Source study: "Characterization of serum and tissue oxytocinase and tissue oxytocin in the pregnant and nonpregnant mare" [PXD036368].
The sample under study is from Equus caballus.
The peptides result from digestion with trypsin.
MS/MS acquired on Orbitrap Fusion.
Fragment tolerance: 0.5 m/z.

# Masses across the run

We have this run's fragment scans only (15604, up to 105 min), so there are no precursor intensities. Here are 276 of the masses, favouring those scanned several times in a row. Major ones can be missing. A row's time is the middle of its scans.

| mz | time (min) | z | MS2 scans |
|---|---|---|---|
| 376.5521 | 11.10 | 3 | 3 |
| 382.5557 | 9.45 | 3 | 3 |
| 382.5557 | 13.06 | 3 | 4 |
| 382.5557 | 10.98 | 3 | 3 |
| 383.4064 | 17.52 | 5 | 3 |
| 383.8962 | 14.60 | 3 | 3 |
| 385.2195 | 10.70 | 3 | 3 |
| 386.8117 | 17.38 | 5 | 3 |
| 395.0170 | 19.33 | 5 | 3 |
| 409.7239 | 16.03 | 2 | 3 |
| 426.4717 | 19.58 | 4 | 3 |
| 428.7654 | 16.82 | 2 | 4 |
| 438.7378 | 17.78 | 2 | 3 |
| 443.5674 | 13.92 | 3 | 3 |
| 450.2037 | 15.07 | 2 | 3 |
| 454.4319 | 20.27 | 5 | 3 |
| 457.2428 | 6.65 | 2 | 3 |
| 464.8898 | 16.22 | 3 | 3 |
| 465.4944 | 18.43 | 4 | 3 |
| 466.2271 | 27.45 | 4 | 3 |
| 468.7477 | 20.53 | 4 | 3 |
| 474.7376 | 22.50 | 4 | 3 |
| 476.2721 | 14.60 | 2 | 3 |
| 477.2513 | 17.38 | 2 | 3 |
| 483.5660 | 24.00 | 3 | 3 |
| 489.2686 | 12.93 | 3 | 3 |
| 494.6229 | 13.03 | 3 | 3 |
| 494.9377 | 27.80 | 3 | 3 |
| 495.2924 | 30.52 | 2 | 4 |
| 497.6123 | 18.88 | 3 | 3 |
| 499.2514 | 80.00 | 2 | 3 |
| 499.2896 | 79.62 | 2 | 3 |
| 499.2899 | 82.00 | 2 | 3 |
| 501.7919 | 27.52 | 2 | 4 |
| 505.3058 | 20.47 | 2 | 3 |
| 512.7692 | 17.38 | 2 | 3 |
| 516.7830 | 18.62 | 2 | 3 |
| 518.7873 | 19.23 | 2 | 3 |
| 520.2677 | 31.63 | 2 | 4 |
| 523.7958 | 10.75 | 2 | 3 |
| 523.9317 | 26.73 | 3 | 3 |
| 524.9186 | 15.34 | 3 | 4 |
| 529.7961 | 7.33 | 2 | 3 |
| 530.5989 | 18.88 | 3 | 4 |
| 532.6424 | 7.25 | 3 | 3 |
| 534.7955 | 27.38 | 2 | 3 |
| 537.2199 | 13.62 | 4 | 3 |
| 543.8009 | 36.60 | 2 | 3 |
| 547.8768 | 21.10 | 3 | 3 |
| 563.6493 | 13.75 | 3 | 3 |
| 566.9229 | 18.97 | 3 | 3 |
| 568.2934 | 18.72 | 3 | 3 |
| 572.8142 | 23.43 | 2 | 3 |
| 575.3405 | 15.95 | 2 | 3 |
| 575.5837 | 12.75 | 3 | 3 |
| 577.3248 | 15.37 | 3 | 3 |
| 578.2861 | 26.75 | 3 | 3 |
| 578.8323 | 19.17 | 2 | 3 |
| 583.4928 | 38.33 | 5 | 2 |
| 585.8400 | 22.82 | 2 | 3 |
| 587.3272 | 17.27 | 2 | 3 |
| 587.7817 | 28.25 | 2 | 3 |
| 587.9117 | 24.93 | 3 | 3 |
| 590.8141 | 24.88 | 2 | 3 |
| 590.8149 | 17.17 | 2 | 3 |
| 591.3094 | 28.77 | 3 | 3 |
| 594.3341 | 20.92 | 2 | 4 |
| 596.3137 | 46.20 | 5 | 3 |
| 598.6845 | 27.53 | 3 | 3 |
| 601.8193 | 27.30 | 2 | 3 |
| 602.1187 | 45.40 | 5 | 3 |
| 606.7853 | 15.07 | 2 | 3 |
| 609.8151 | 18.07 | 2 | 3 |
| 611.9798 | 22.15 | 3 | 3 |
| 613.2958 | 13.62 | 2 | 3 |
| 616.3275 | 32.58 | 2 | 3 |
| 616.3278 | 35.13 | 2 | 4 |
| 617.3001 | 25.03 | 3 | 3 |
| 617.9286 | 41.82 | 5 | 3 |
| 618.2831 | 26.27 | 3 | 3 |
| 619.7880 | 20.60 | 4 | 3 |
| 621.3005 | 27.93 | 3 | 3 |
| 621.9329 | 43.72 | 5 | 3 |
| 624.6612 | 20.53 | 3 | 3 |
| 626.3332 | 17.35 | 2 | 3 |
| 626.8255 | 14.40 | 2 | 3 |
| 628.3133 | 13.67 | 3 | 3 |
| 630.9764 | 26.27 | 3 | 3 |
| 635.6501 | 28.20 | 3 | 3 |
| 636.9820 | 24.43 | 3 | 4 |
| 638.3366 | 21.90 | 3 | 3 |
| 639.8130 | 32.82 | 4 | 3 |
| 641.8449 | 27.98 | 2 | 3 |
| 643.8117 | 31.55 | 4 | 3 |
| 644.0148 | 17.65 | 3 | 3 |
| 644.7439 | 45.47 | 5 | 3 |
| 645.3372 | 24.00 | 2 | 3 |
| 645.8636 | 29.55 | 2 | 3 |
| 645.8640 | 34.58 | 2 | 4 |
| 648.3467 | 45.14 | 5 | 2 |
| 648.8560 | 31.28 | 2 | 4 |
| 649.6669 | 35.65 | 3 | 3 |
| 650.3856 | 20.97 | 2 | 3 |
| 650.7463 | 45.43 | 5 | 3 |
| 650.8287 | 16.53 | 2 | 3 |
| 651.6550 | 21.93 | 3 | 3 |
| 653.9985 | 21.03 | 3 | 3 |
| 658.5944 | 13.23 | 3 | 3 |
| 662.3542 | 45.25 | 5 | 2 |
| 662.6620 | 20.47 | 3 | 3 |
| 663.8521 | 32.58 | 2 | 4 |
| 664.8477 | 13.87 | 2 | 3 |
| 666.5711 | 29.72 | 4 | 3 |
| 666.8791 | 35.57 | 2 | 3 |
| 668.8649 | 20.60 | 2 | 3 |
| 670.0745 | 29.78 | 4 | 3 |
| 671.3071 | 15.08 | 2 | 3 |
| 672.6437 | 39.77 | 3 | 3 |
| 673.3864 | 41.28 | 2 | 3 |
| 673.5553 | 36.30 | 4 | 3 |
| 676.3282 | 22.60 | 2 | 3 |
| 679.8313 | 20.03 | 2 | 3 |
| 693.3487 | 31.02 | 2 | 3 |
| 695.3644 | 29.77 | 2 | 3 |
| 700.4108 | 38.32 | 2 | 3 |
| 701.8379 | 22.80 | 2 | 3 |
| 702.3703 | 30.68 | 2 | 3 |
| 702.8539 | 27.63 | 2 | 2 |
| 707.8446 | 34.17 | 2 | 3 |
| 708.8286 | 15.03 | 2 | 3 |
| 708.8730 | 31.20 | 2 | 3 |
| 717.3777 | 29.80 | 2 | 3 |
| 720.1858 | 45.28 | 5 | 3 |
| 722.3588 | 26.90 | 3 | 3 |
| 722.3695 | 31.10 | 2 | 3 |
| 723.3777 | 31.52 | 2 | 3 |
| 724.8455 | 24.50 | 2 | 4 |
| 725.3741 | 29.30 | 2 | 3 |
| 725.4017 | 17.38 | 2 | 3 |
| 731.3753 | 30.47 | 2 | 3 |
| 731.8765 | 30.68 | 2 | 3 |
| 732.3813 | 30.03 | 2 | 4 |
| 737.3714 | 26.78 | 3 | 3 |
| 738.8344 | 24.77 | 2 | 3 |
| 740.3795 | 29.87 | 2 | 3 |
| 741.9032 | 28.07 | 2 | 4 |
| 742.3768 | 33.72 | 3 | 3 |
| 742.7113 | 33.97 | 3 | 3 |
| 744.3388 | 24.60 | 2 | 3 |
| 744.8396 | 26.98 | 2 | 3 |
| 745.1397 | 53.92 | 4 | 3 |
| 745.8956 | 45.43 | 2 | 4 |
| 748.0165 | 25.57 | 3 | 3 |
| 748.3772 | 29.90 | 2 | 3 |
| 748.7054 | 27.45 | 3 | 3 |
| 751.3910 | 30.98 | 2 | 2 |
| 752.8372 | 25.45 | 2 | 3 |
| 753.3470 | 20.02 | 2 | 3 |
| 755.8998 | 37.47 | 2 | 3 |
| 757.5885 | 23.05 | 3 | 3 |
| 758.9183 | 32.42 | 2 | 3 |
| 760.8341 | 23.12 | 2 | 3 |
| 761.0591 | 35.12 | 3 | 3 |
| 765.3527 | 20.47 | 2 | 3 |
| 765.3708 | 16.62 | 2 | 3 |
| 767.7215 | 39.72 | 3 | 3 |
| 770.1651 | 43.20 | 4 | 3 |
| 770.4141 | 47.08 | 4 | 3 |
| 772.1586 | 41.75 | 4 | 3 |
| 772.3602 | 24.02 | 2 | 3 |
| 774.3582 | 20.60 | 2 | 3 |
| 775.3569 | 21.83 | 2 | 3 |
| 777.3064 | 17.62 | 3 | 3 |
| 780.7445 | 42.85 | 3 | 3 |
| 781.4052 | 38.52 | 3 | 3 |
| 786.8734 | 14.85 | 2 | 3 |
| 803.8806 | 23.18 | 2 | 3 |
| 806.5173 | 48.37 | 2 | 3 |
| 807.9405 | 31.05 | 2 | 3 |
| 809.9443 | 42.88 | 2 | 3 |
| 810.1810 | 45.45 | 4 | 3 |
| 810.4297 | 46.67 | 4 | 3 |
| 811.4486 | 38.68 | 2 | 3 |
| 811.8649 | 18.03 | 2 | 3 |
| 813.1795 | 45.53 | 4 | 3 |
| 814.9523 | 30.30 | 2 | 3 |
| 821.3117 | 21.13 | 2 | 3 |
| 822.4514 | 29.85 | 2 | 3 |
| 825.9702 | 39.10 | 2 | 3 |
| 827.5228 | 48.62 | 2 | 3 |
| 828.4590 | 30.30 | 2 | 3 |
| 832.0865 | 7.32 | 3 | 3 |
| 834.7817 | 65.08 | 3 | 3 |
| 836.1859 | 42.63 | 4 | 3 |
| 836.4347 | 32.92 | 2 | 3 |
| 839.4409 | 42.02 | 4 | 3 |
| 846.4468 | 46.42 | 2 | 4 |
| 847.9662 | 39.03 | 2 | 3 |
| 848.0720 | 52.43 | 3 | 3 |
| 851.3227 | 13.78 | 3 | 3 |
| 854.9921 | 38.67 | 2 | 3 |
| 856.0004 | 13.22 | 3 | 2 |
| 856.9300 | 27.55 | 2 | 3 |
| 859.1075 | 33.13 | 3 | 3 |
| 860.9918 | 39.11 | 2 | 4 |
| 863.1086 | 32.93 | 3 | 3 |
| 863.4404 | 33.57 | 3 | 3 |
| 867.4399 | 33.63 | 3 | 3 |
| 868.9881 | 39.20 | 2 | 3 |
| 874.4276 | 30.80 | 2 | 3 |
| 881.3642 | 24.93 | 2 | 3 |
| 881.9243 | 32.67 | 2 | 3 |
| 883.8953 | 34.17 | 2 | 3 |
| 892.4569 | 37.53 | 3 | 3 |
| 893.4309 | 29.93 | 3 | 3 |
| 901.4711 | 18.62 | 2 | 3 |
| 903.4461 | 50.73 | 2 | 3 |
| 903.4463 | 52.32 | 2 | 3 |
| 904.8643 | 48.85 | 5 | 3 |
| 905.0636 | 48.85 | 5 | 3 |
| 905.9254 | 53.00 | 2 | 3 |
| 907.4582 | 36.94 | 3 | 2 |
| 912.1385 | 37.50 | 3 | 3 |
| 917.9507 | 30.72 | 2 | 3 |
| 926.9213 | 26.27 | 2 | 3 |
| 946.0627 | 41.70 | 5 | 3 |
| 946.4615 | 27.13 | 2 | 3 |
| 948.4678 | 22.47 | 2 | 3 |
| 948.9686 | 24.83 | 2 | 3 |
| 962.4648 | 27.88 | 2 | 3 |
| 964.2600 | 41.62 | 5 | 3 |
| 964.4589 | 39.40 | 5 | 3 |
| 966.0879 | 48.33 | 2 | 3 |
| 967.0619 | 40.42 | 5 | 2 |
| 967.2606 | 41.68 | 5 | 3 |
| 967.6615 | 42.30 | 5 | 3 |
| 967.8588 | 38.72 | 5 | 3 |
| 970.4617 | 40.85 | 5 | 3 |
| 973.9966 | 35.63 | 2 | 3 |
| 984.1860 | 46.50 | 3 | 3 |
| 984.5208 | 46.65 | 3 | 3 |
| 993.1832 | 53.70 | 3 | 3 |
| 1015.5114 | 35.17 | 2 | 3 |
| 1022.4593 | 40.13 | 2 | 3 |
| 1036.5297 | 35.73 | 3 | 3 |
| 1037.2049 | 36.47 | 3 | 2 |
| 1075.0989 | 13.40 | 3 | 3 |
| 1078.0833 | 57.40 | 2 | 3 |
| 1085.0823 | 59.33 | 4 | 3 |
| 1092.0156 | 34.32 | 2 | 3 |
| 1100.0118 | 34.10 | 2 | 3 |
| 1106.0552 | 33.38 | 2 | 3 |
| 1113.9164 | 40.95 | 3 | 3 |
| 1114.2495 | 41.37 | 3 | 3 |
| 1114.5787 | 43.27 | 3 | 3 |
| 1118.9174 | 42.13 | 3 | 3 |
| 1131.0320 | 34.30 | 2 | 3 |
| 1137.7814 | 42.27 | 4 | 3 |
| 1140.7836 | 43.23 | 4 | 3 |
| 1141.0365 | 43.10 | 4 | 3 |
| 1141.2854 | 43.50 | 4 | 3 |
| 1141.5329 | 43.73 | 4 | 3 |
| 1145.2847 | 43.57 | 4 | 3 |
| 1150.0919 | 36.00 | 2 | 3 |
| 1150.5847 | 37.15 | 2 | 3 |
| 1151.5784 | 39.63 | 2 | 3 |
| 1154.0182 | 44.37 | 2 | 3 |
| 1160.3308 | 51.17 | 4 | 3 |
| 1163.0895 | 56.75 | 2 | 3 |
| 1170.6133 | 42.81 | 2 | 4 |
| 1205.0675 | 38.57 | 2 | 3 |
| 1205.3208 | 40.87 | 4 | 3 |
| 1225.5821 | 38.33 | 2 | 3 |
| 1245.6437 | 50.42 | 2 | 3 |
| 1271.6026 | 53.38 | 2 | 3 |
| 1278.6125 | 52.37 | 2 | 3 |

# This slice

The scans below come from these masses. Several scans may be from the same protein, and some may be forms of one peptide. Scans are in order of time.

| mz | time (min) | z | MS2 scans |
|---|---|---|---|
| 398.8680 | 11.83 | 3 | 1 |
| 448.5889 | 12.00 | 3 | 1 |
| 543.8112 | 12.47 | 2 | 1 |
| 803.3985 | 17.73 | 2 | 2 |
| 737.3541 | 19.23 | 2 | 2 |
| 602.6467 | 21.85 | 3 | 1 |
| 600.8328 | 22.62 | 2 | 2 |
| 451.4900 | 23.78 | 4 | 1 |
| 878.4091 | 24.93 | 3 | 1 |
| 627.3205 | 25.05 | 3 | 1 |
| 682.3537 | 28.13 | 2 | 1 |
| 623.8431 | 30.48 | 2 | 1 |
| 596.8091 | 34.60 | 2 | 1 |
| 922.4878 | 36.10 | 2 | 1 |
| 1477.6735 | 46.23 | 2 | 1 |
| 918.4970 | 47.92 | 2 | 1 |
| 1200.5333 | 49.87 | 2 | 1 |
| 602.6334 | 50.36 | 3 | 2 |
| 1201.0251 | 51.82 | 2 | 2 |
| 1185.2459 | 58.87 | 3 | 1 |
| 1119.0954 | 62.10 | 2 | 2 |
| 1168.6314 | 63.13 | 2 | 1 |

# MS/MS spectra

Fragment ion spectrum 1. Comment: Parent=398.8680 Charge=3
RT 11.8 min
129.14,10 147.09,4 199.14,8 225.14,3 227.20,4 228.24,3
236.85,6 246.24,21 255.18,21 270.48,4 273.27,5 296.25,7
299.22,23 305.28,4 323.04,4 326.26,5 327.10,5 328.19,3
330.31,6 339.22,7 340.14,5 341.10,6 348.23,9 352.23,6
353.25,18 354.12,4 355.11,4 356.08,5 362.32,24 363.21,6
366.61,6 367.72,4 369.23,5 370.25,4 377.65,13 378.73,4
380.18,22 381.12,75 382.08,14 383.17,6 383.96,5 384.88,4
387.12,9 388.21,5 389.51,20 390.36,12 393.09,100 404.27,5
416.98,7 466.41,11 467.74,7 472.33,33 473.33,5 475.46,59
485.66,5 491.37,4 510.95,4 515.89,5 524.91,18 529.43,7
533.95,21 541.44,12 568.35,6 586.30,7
Peak assignments:
147.09,y1
246.24,y2
472.33,y4
225.14,b2
586.30,b5
362.32,b6(2+)
475.46,b8(2+)
524.91,b9(2+)
129.14,y1-H2O
466.41,b8-H2O(2+)
353.25,b6-H2O(2+) or y9(3+)
393.09,parent-H2O(3+)
473.33,y4 isotope
Possible identities:
- HSYPTHPEVK, probability 99%

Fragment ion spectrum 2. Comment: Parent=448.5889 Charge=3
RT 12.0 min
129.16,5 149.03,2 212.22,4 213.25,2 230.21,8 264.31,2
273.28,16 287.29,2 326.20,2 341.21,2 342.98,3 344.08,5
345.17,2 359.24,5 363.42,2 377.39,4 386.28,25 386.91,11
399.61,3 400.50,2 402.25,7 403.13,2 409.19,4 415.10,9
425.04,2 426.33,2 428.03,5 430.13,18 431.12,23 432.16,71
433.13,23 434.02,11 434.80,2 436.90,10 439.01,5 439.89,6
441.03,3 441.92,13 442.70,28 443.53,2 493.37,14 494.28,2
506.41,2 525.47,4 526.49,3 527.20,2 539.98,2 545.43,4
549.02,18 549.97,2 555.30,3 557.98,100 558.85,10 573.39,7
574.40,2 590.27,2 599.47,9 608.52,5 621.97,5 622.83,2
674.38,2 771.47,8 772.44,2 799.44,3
Peak assignments:
432.16,y3
545.43,y4
273.28,y4(2+)
674.38,y5
771.47,y6
386.28,y6(2+)
436.90,y7(2+)
493.37,y8(2+)
557.98,y9(2+)
621.97,y10(2+)
230.21,b2
359.24,b3
573.39,b5
799.44,b7
599.47,b10(2+)
129.16,y1-H2O
549.02,y9-H2O(2+)
212.22,b2-H2O
415.10,y10(3+) or y3-NH3
442.70,parent-H2O(3+)
433.13,y3 isotope
574.40,b5 isotope
772.44,y6 isotope
Possible identities:
- TKELTPELREK, probability 99%

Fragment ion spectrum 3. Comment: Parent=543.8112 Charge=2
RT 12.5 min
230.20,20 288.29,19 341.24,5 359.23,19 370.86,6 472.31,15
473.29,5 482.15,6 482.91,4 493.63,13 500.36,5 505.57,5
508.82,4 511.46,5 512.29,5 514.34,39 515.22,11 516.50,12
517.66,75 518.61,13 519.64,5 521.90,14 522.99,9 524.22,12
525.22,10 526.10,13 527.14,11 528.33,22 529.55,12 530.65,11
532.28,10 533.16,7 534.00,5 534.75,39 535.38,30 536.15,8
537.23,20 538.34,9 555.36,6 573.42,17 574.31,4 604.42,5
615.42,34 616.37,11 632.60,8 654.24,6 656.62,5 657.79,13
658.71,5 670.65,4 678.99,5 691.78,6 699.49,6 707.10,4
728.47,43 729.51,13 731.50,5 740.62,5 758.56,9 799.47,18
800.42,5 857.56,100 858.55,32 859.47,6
Relative to scan 2, the neutral mass is about 257.14 Da lighter. The peaks in common include that scan's b2, b3, b5 and b7. Shifted by that mass, divided by the ion's charge: scan 2's y4 to 288.29 (y2 here), y6 to 514.34 (y4 here), y10(2+) to 493.63 (y8(2+) here).
Peak assignments:
288.29,y2
514.34,y4
615.42,y5
728.47,y6
857.56,y7
493.63,y8(2+)
230.20,b2
359.23,b3
472.31,b4
573.42,b5
799.47,b7
341.24,b3-H2O
555.36,b5-H2O
534.75,parent-H2O(2+)
473.29,b4 isotope
515.22,y4 isotope
574.31,b5 isotope
616.37,y5 isotope
729.51,y6 isotope
800.42,b7 isotope
858.55,y7 isotope
Possible identities:
- TKELTPELR, probability 99%

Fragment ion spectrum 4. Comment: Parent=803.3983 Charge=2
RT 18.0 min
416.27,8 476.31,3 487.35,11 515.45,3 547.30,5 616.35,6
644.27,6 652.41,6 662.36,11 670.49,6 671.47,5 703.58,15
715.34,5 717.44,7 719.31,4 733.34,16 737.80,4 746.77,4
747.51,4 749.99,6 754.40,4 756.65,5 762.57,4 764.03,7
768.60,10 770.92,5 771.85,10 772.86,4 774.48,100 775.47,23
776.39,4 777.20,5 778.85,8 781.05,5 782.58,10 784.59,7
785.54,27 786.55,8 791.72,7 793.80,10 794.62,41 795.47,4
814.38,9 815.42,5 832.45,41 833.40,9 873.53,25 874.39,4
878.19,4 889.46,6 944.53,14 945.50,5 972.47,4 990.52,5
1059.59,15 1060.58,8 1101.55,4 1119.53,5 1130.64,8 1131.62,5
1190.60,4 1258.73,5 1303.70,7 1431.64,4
Peak assignments:
416.27,y3
487.35,y4
616.35,y5
717.44,y6
774.48,y7
873.53,y8
944.53,y9
1059.59,y10
1130.64,y11
1258.73,y12
703.58,y13(2+)
476.31,b4
547.30,b5
662.36,b6
733.34,b7
832.45,b8
889.46,b9
990.52,b10
1119.53,b11
1190.60,b12
1303.70,b13
1431.64,b14
644.27,b6-H2O
715.34,b7-H2O
814.38,b8-H2O
972.47,b10-H2O
1101.55,b11-H2O
794.62,parent-H2O(2+)
775.47,y7 isotope
833.40,b8 isotope
874.39,y8 isotope
945.50,y9 isotope
1060.58,y10 isotope
1131.62,y11 isotope
Possible identities:
- ISM(ox)QADAVGTEALQR, probability 99%

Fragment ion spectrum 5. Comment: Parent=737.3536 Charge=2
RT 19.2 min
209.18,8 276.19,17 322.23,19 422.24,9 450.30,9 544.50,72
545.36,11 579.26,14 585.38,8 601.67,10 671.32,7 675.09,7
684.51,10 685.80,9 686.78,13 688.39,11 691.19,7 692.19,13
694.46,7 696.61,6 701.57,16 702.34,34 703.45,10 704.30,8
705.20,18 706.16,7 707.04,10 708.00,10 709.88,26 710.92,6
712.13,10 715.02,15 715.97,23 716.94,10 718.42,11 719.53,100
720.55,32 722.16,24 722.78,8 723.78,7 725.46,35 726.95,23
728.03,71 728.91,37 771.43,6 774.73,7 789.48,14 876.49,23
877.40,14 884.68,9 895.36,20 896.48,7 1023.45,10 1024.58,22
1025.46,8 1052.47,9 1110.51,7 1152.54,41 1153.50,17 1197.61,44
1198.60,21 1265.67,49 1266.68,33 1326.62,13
Peak assignments:
422.24,y4
585.38,y5
895.36,y7
1024.58,y8
1152.54,y9
1265.67,y10
702.34,y11(2+)
209.18,b2
322.23,b3
450.30,b4
579.26,b5
1052.47,b8
728.03,parent-H2O(2+)
896.48,y7 isotope
1025.46,y8 isotope
1266.68,y10 isotope
Possible identities:
- AHIQEYFYTSSK, probability 99%

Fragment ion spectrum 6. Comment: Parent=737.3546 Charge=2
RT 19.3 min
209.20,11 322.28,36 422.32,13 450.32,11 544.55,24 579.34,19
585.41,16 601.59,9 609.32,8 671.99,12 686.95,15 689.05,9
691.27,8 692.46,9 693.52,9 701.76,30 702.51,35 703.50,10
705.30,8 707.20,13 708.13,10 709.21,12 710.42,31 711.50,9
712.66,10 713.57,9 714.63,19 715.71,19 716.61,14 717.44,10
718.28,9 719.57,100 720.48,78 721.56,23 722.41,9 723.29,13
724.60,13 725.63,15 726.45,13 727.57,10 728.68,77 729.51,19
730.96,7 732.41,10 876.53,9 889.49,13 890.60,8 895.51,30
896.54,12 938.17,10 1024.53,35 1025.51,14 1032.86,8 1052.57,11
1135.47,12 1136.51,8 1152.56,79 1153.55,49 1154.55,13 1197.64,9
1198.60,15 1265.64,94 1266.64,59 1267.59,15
The same precursor as scan 5 and at about the same time. Recurring here: scan 5's b5, b8, y4, y5, y7, y8, y9 and y10.
Peak assignments:
422.32,y4
585.41,y5
732.41,y6
895.51,y7
1024.53,y8
1152.56,y9
1265.64,y10
701.76,y11(2+)
209.20,b2
322.28,b3
450.32,b4
579.34,b5
889.49,b7
1052.57,b8
728.68,parent-H2O(2+)
890.60,b7 isotope
896.54,y7 isotope
1025.51,y8 isotope
1266.64,y10 isotope
Possible identities:
- AHIQEYFYTSSK, probability 99%

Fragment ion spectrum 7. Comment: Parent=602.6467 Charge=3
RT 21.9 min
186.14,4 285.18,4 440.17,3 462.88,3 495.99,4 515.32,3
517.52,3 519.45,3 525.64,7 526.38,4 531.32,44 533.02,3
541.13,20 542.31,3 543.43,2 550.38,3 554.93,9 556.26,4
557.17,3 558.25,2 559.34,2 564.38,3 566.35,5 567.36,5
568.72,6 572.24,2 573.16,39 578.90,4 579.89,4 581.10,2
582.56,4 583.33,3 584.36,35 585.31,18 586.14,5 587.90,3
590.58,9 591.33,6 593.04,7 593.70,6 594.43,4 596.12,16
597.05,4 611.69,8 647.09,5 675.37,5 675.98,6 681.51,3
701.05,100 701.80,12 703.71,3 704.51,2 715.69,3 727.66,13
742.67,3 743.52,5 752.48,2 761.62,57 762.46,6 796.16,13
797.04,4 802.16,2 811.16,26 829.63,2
Peak assignments:
554.93,y12(2+)
761.62,y17(2+)
811.16,y18(2+)
541.13,y18(3+)
186.14,b2
285.18,b3
701.05,b16(2+)
Possible identities:
- ANVN(deam)GGAIALGHPLGGSGSR, probability 90%

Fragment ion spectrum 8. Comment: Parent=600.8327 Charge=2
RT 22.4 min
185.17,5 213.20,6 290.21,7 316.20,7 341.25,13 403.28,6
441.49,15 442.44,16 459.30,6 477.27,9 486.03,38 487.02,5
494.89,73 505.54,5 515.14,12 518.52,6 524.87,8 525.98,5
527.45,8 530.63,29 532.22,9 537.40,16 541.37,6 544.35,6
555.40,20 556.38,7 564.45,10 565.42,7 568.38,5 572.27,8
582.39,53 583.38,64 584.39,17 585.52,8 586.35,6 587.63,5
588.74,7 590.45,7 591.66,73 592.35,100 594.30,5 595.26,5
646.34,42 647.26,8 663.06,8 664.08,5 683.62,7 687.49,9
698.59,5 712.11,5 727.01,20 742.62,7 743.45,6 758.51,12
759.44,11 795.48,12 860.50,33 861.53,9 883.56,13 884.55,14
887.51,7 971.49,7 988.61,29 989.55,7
Peak assignments:
290.21,y2
403.28,y3
532.22,y4
646.34,y5
759.44,y6
860.50,y7
988.61,y8
494.89,y8(2+)
544.35,y9(2+)
213.20,b2
341.25,b3
442.44,b4
555.40,b5
971.49,y8-NH3
486.03,y8-H2O(2+)
537.40,b5-H2O
185.17,a2
527.45,a5
883.56,a8
591.66,parent-H2O(2+)
556.38,b5 isotope
647.26,y5 isotope
861.53,y7 isotope
989.55,y8 isotope
Possible identities:
- LVQTLNELDR, probability 99%

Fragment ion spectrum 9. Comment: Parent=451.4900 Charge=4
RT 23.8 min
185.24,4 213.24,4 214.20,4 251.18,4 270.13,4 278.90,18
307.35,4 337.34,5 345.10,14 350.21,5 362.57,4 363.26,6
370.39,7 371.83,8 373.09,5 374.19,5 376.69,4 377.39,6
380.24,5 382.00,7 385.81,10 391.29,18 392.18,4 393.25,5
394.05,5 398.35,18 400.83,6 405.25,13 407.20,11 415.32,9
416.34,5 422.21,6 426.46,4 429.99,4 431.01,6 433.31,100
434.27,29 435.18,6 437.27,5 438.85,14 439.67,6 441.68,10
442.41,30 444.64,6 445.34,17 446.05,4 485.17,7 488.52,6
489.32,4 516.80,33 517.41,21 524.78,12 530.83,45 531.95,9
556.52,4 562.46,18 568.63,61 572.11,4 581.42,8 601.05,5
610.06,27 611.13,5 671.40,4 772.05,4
Peak assignments:
516.80,y9(2+)
345.10,y9(3+)
581.42,y10(2+)
610.06,y11(2+)
407.20,y11(3+)
530.83,y14(3+)
568.63,y15(3+)
213.24,b2
350.21,b3
437.27,b4
385.81,b7(2+)
405.25,b8-H2O(2+)
185.24,a2
438.85,y7(2+) or b12(3+)
Possible identities:
- VLHSFGEGVHHLDNLK with an M+1 precursor, probability 90%
- DGPGAAAAGAPTAGPRRPGR, probability 5%
Different peptides fit this precursor.

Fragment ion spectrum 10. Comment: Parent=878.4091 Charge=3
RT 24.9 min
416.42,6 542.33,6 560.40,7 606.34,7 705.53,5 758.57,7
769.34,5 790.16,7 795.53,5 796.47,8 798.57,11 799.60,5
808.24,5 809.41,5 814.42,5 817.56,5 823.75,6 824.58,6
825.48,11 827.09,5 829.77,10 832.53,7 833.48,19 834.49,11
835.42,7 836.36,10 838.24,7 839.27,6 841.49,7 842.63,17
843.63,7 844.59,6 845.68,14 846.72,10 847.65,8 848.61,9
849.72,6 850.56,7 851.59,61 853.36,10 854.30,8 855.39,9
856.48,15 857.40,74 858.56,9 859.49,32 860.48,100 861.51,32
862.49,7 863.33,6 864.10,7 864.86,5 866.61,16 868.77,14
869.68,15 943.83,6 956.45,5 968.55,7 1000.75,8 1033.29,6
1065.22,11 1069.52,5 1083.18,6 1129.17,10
Peak assignments:
833.48,y6
796.47,y13(2+)
1000.75,y16(2+)
1065.22,y17(2+)
1129.17,y18(2+)
829.77,y20(3+)
851.59,b14(2+)
1083.18,b18(2+)
842.63,b14-H2O(2+)
834.49,y6 isotope
Possible identities:
- FTQKENFFLEDNTSVQVHM(ox)M(ox)R, probability 99%

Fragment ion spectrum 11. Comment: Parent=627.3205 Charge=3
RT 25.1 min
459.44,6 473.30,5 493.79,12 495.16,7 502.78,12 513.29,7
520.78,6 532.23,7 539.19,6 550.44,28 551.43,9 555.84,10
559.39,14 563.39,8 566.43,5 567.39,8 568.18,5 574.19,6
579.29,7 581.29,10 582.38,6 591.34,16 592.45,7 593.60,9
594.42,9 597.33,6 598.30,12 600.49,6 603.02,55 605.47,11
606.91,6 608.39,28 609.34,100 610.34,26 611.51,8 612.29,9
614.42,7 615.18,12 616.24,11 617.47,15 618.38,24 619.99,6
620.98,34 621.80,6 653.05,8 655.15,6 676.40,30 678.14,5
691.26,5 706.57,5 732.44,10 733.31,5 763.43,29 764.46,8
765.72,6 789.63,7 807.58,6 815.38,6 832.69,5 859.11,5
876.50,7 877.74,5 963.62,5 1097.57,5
Peak assignments:
579.29,y4
676.40,y5
763.43,y6
876.50,y7
963.62,y8
614.42,y10(2+)
502.78,b8(2+)
559.39,b9(2+)
603.02,b10(2+)
605.47,y10-H2O(2+)
493.79,b8-H2O(2+)
550.44,b9-H2O(2+)
764.46,y6 isotope
Possible identities:
- M(ox)RHVITYSLSPFEQR, probability 99%

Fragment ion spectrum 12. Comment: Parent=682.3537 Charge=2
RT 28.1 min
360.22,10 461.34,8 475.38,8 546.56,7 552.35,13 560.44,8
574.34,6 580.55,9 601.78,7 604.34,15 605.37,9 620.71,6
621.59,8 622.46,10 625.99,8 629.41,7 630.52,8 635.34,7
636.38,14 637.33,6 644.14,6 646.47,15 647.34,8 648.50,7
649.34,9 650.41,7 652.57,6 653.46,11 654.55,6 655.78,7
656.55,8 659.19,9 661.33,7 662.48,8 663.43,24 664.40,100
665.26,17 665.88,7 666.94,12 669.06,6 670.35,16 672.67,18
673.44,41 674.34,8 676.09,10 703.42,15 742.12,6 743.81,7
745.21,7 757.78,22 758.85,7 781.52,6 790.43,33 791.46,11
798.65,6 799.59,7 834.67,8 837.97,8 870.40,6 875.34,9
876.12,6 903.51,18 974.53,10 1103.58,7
Peak assignments:
475.38,y3
604.34,y4
703.42,y5
790.43,y6
903.51,y7
974.53,y8
1103.58,y9
552.35,y9(2+)
625.99,y10(2+)
461.34,b4
574.34,b5
661.33,b6
673.44,parent-H2O(2+)
791.46,y6 isotope
Possible identities:
- LFEALSVEYHR, probability 99%

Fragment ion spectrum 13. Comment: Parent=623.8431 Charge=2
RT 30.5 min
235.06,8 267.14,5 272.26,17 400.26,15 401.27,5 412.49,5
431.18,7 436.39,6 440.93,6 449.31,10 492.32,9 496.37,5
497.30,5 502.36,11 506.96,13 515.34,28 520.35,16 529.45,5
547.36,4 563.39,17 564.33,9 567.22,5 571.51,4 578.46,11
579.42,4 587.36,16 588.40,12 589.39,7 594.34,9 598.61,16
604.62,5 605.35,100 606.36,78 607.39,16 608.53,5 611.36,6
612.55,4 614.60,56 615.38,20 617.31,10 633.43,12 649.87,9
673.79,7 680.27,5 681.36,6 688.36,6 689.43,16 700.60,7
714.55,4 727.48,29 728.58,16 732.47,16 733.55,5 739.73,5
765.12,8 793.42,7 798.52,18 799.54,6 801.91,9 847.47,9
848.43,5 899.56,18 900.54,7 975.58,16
Peak assignments:
272.26,y2
400.26,y3
515.34,y4
727.48,y6
798.52,y7
899.56,y8
506.96,y9(2+)
235.06,b2
449.31,b4
520.35,b5
633.43,b6
732.47,b7
847.47,b8
975.58,b9
497.30,y4-H2O
502.36,b5-H2O
714.55,b7-H2O
492.32,a5
401.27,y3 isotope
728.58,y6 isotope
733.55,b7 isotope
799.54,y7 isotope
848.43,b8 isotope
900.54,y8 isotope
Possible identities:
- YALTALVDQPR, probability 99%

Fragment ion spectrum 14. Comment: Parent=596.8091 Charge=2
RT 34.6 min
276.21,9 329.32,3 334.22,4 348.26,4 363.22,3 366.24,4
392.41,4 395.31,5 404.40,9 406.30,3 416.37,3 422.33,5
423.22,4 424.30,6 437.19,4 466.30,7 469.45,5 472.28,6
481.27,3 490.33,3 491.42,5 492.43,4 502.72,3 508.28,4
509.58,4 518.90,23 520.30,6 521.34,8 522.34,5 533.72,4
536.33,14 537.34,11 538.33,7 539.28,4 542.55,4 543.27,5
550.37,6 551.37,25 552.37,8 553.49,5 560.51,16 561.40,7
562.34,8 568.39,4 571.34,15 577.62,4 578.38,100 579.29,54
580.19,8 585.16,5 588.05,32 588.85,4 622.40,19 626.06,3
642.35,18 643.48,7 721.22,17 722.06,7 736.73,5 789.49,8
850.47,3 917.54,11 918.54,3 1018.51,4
Peak assignments:
276.21,y2
404.40,y3
551.37,y4
622.40,y5
850.47,y7
518.90,y8(2+)
568.39,y9(2+)
472.28,b4
571.34,b5
642.35,b6
789.49,b7
917.54,b8
1018.51,b9
588.05,parent-H2O(2+)
552.37,y4 isotope
643.48,b6 isotope
918.54,b8 isotope
Possible identities:
- GVWEVAFQTR, probability 99%

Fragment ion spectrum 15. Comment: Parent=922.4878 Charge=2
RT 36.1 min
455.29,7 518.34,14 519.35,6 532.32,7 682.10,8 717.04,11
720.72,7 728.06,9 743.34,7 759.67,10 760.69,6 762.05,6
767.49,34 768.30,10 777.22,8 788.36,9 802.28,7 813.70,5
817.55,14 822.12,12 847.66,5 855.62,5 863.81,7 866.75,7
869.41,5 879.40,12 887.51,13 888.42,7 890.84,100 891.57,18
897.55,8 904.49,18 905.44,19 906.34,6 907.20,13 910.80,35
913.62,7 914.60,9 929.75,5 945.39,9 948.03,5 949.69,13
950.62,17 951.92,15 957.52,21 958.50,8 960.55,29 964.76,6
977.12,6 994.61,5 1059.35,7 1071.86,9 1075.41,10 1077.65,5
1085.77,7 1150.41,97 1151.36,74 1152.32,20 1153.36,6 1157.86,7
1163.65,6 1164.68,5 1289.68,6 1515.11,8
Peak assignments:
802.28,y7
1163.65,y10
817.55,y14(2+)
455.29,b4
913.62,parent-H2O(2+)
1164.68,y10 isotope
Possible identities:
- IPDEIIDM(ox)VKEEVVAK, probability 40%
- another sequence or form, probability 60%

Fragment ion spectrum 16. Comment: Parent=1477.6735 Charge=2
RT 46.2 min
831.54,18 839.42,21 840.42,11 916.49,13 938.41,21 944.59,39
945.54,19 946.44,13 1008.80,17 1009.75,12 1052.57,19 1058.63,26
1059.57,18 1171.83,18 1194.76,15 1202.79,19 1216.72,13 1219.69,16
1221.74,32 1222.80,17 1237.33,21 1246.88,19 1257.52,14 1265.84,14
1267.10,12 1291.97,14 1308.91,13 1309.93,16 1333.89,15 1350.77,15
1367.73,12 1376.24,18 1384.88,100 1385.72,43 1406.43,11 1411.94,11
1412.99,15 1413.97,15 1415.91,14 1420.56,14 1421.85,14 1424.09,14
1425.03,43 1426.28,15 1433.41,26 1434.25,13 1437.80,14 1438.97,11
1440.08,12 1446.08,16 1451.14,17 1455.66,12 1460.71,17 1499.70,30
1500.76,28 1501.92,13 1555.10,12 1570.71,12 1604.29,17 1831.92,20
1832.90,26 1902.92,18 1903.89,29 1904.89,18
Peak assignments:
839.42,y8
938.41,y9
1052.57,y10
1194.76,y12
1455.66,y14
1570.71,y15
831.54,b7
944.59,b8
1058.63,b9
1221.74,b10
1499.70,b12
1831.92,b15
1902.92,b16
1367.73,b11-NH3
916.49,a8 or b15(2+)
1384.88,y24(2+) or b11
840.42,y8 isotope
945.54,b8 isotope
1059.57,b9 isotope
1222.80,b10 isotope
1500.76,b12 isotope
1832.90,b15 isotope
Possible identities:
- VSPDRIYINYYDM(ox)NAANVGWNGSTFA, probability 99%

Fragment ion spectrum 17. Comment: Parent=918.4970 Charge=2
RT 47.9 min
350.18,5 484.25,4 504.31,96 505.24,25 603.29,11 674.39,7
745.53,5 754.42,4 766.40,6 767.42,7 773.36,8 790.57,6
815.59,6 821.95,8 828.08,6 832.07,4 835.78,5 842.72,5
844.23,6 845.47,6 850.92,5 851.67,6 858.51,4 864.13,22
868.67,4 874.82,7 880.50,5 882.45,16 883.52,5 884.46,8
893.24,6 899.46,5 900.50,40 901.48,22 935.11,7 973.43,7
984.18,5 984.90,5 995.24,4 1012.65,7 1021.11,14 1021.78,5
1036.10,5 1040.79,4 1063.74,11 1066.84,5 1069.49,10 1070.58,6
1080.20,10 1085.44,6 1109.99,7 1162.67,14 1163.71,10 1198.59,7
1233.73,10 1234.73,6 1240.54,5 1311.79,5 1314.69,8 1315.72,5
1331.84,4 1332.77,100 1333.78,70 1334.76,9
Peak assignments:
350.18,y3
504.31,y5
603.29,y6
674.39,y7
773.36,y8
1012.65,y11
1069.49,y12
1198.59,y13
1311.79,y14
767.42,b8
1063.74,b12
1162.67,b13
1233.73,b14
1332.77,b15
1314.69,b15-H2O
505.24,y5 isotope
1070.58,y12 isotope
1163.71,b13 isotope
1234.73,b14 isotope
1315.72,b15-H2O isotope
1333.78,b15 isotope
Possible identities:
- SLPGVAIEGPAAVAVPGPAY, probability 99%

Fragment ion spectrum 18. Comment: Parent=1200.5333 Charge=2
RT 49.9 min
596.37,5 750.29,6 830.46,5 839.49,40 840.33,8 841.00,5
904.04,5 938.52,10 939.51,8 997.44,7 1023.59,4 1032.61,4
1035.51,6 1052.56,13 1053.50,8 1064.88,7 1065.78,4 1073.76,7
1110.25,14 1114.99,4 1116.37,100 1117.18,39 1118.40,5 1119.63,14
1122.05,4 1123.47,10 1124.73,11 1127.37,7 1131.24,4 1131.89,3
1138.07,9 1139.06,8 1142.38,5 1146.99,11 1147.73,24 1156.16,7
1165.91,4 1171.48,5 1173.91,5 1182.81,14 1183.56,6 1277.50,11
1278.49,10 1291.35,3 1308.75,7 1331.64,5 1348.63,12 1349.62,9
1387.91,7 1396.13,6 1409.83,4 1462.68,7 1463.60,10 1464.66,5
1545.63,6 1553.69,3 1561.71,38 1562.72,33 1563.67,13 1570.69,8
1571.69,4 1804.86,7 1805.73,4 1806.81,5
Compared with scan 16, this peptide measures about 554.28 Da lighter. Shared peaks include scan 16's y8, y9, y10 and y15. Shifted by that mass: scan 16's b15 to 1277.50 (b10 here), b16 to 1348.63 (b11 here).
Peak assignments:
596.37,y6
839.49,y8
938.52,y9
1052.56,y10
1123.47,y11
1308.75,y13
1570.69,y15
830.46,b6
1277.50,b10
1348.63,b11
1462.68,b12
1561.71,b13
1804.86,b15
1035.51,y10-NH3
1553.69,y15-NH3
1331.64,b11-NH3
840.33,y8 isotope
939.51,y9 isotope
1053.50,y10 isotope
1278.49,b10 isotope
1349.62,b11 isotope
1562.72,b13 isotope
1571.69,y15 isotope
1805.73,b15 isotope
Possible identities:
- IYINYYDM(ox)NAANVGWNGSTFA, probability 90%

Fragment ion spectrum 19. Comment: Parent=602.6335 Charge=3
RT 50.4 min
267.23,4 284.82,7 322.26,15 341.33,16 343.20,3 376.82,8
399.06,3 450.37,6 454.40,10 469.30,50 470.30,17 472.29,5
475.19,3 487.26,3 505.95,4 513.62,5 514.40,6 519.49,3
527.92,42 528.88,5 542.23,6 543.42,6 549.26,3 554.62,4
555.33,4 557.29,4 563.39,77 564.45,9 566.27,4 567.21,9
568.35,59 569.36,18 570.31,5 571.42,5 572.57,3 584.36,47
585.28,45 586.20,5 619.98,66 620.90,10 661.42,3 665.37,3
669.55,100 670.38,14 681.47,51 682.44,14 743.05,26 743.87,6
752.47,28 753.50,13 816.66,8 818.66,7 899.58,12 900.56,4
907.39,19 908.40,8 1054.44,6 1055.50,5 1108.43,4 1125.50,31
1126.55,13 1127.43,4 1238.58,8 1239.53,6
Peak assignments:
322.26,y2
469.30,y3
568.35,y4
284.82,y4(2+)
681.47,y5
341.33,y5(2+)
752.47,y6
376.82,y6(2+)
899.58,y7
450.37,y7(2+)
514.40,y8(2+)
571.42,y9(2+)
818.66,y13(2+)
665.37,b6
907.39,b8
454.40,b8(2+)
1054.44,b9
527.92,b9(2+)
1125.50,b10
563.39,b10(2+)
1238.58,b11
619.98,b11(2+)
669.55,b12(2+)
743.05,b13(2+)
816.66,b14(2+)
470.30,y3 isotope
569.36,y4 isotope
682.44,y5 isotope
753.50,y6 isotope
900.56,y7 isotope
908.40,b8 isotope
1055.50,b9 isotope
1126.55,b10 isotope
1239.53,b11 isotope
Possible identities:
- VADTDYNQFAIVFFR, probability 99%

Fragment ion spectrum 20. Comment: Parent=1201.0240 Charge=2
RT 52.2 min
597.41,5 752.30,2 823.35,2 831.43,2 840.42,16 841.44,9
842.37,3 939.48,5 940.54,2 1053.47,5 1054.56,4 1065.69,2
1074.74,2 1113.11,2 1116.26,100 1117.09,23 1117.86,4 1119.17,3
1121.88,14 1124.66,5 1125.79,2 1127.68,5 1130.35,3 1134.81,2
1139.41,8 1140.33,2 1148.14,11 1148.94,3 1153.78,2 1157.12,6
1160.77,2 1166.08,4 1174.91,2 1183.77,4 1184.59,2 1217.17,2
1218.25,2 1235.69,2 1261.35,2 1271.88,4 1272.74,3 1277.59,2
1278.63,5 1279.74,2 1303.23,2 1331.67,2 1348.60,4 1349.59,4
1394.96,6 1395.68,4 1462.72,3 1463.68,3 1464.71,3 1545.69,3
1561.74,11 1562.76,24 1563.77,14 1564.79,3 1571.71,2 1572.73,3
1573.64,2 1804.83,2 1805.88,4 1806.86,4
Against scan 18, the neutral mass is about 0.98 Da heavier. Shared peaks include that scan's b10, b11, b12, b13 and b15.
Peak assignments:
597.41,y6
840.42,y8
939.48,y9
1053.47,y10
1124.66,y11
1571.71,y15
1277.59,b10
1348.60,b11
1462.72,b12
1561.74,b13
1804.83,b15
823.35,y8-NH3
841.44,y8 isotope
940.54,y9 isotope
1125.79,y11 isotope
Possible identities:
- IYINYYDM(ox)NAANVGWN(deam)GSTFA, probability 80%
- another sequence or form, probability 20%

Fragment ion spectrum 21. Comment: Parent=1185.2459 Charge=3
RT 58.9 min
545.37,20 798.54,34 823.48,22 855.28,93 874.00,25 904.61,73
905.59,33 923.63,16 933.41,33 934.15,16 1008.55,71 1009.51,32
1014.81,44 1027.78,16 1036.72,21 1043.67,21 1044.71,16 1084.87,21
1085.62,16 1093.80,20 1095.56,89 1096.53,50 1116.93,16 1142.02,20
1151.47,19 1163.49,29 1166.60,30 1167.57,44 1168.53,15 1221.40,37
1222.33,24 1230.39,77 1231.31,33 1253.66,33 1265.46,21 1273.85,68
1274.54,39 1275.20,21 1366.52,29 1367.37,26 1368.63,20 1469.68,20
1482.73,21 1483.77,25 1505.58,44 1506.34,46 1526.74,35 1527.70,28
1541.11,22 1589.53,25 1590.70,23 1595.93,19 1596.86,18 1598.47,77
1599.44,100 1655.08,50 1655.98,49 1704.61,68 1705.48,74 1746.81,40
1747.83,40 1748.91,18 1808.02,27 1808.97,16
Peak assignments:
545.37,y4
823.48,y6
1008.55,y8
1095.56,y9
1166.60,y10
1253.66,y11
1368.63,y12
1469.68,y13
1526.74,y14
1746.81,y16
874.00,y16(2+)
923.63,y17(2+)
1036.72,y19(2+)
1541.11,y28(2+)
1482.73,b13
1595.93,b14
798.54,b14(2+)
855.28,b15(2+)
1808.02,b16
904.61,b16(2+)
933.41,b17(2+)
1014.81,b18(2+)
1093.80,b20(2+)
1151.47,b21(2+)
1230.39,b23(2+)
1273.85,b24(2+)
1505.58,b28(2+)
1598.47,b29(2+)
1655.08,b30(2+)
1704.61,b31(2+)
1142.02,b21-H2O(2+)
1027.78,y28(3+) or y19-H2O(2+)
1366.52,b26(2+) or b12-NH3
1009.51,y8 isotope
1096.53,y9 isotope
1527.70,y14 isotope
1596.86,b14 isotope
1747.83,y16 isotope
1808.97,b16 isotope
Possible identities:
- DPFNPFELTNHAVLLVGYGTDSASGQDYWIVK, probability 99%

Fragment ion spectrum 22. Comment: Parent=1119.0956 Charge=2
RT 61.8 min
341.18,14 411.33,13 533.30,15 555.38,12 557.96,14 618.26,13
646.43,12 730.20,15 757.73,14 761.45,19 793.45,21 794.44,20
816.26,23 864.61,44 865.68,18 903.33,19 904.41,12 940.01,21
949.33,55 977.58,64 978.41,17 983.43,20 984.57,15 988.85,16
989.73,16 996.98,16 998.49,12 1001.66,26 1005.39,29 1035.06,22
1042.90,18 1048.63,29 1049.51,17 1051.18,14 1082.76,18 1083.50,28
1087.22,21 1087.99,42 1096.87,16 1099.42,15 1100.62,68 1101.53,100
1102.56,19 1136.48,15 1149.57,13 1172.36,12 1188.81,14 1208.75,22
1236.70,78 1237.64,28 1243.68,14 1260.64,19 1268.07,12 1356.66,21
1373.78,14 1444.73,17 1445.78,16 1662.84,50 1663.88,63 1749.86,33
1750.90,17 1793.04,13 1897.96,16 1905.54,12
Peak assignments:
533.30,y5
646.43,y6
793.45,y7
864.61,y8
977.58,y9
1048.63,y10
1149.57,y11
1236.70,y12
1662.84,y16
1749.86,y17
949.33,y18(2+)
341.18,b3
1001.66,b9
1260.64,b12
1373.78,b13
1444.73,b14
1243.68,b12-NH3
1356.66,b13-NH3
865.68,y8 isotope
978.41,y9 isotope
1049.51,y10 isotope
1237.64,y12 isotope
1445.78,b14 isotope
1663.88,y16 isotope
1750.90,y17 isotope
Possible identities:
- NLIFSPESISTALAM(ox)LSLGTR, probability 99%

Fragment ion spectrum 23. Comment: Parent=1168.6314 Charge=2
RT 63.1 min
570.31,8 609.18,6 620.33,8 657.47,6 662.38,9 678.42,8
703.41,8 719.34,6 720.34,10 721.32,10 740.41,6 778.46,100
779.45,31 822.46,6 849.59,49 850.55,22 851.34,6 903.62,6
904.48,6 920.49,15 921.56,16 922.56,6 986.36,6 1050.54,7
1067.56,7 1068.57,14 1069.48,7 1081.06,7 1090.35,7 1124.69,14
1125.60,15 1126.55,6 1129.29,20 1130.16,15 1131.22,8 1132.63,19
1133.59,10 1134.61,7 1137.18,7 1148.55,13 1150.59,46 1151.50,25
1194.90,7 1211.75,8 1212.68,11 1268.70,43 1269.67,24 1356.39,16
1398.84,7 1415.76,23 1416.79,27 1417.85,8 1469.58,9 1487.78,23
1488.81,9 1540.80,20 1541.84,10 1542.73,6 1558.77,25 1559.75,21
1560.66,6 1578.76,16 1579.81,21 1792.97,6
Peak assignments:
778.46,y6
849.59,y7
920.49,y8
1067.56,y9
1124.69,y10
1211.75,y11
1268.70,y12
1415.76,y13
1578.76,y14
1792.97,y16
921.56,b8
1068.57,b9
1125.60,b10
1212.68,b11
1269.67,b12
1416.79,b13
1487.78,b14
1558.77,b15
740.41,b7-H2O
1540.80,b15-H2O
779.45,y6 isotope
850.55,y7 isotope
922.56,b8 isotope
1069.48,b9 isotope
1126.55,b10 isotope
1417.85,b13 isotope
1488.81,b14 isotope
1541.84,b15-H2O isotope
1559.75,b15 isotope
Possible identities:
- LLAVM(ox)TLYFGSGFAAPFFIVR, probability 99%

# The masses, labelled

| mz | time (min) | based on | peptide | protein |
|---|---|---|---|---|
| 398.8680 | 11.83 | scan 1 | HSYPTHPEVK | MT-ATP8 |
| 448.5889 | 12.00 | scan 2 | TKELTPELREK | LCN2 |
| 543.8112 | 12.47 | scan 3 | TKELTPELR | LCN2 |
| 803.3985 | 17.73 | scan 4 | ISM(ox)QADAVGTEALQR | HBZ1 (or a close relative) |
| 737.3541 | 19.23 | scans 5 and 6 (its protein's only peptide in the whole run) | AHIQEYFYTSSK | CCL5 (rests on one peptide) |
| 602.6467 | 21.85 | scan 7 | ANVN(deam)GGAIALGHPLGGSGSR | ACAA2 |
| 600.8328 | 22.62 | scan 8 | LVQTLNELDR | Uterine serpin (D5SHI5) |
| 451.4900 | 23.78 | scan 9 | VLHSFGEGVHHLDNLK with an M+1 precursor | HBB (or a close relative) |
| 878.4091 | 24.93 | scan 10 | FTQKENFFLEDNTSVQVHM(ox)M(ox)R | Uterine serpin (D5SHI5) |
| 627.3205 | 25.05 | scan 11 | M(ox)RHVITYSLSPFEQR | UQCRQ |
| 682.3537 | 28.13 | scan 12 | LFEALSVEYHR | Uterine serpin (D5SHI5) |
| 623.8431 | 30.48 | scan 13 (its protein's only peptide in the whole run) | YALTALVDQPR | CTSW (rests on one peptide) |
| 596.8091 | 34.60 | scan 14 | GVWEVAFQTR | Uterine serpin (D5SHI5) |
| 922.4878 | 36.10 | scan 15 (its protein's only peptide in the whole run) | IPDEIIDM(ox)VKEEVVAK (only a guess) | LSM4, if the peptide is right (rests on one peptide) |
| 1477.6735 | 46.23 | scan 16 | VSPDRIYINYYDM(ox)NAANVGWNGSTFA | MIF |
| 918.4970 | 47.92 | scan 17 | SLPGVAIEGPAAVAVPGPAY | HSPB1 |
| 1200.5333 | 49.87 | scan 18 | IYINYYDM(ox)NAANVGWNGSTFA | MIF |
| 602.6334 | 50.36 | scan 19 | VADTDYNQFAIVFFR | LCN2 |
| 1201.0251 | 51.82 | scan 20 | IYINYYDM(ox)NAANVGWN(deam)GSTFA (uncertain) | MIF, if the peptide is right |
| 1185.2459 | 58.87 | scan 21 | DPFNPFELTNHAVLLVGYGTDSASGQDYWIVK | CTSC |
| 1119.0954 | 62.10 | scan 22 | NLIFSPESISTALAM(ox)LSLGTR | Uterine serpin (D5SHI5) |
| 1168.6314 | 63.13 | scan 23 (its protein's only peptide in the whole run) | LLAVM(ox)TLYFGSGFAAPFFIVR | Cytochrome c oxidase subunit 7C, mitochondrial (A0A3Q2I0G5) (rests on one peptide) |

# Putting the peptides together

- Scans 2, 3 and 19: 3 peptides of Lipocalin 2 (LCN2, A0A9L0SLH9). These scans cover residues 238-252 and 269-279 of its 307 residues.
- Scans 8, 10, 12, 14 and 22: 5 peptides of Uterine serpin (D5SHI5). These scans cover residues 61-71, 73-93, 123-132 and 216-246 of its 421 residues.
- Scans 16 and 18: 2 peptides of Macrophage migration inhibitory factor (MIF, F6S243). These scans cover residues 90-115 of its 115 residues. Scan 20 may belong here too.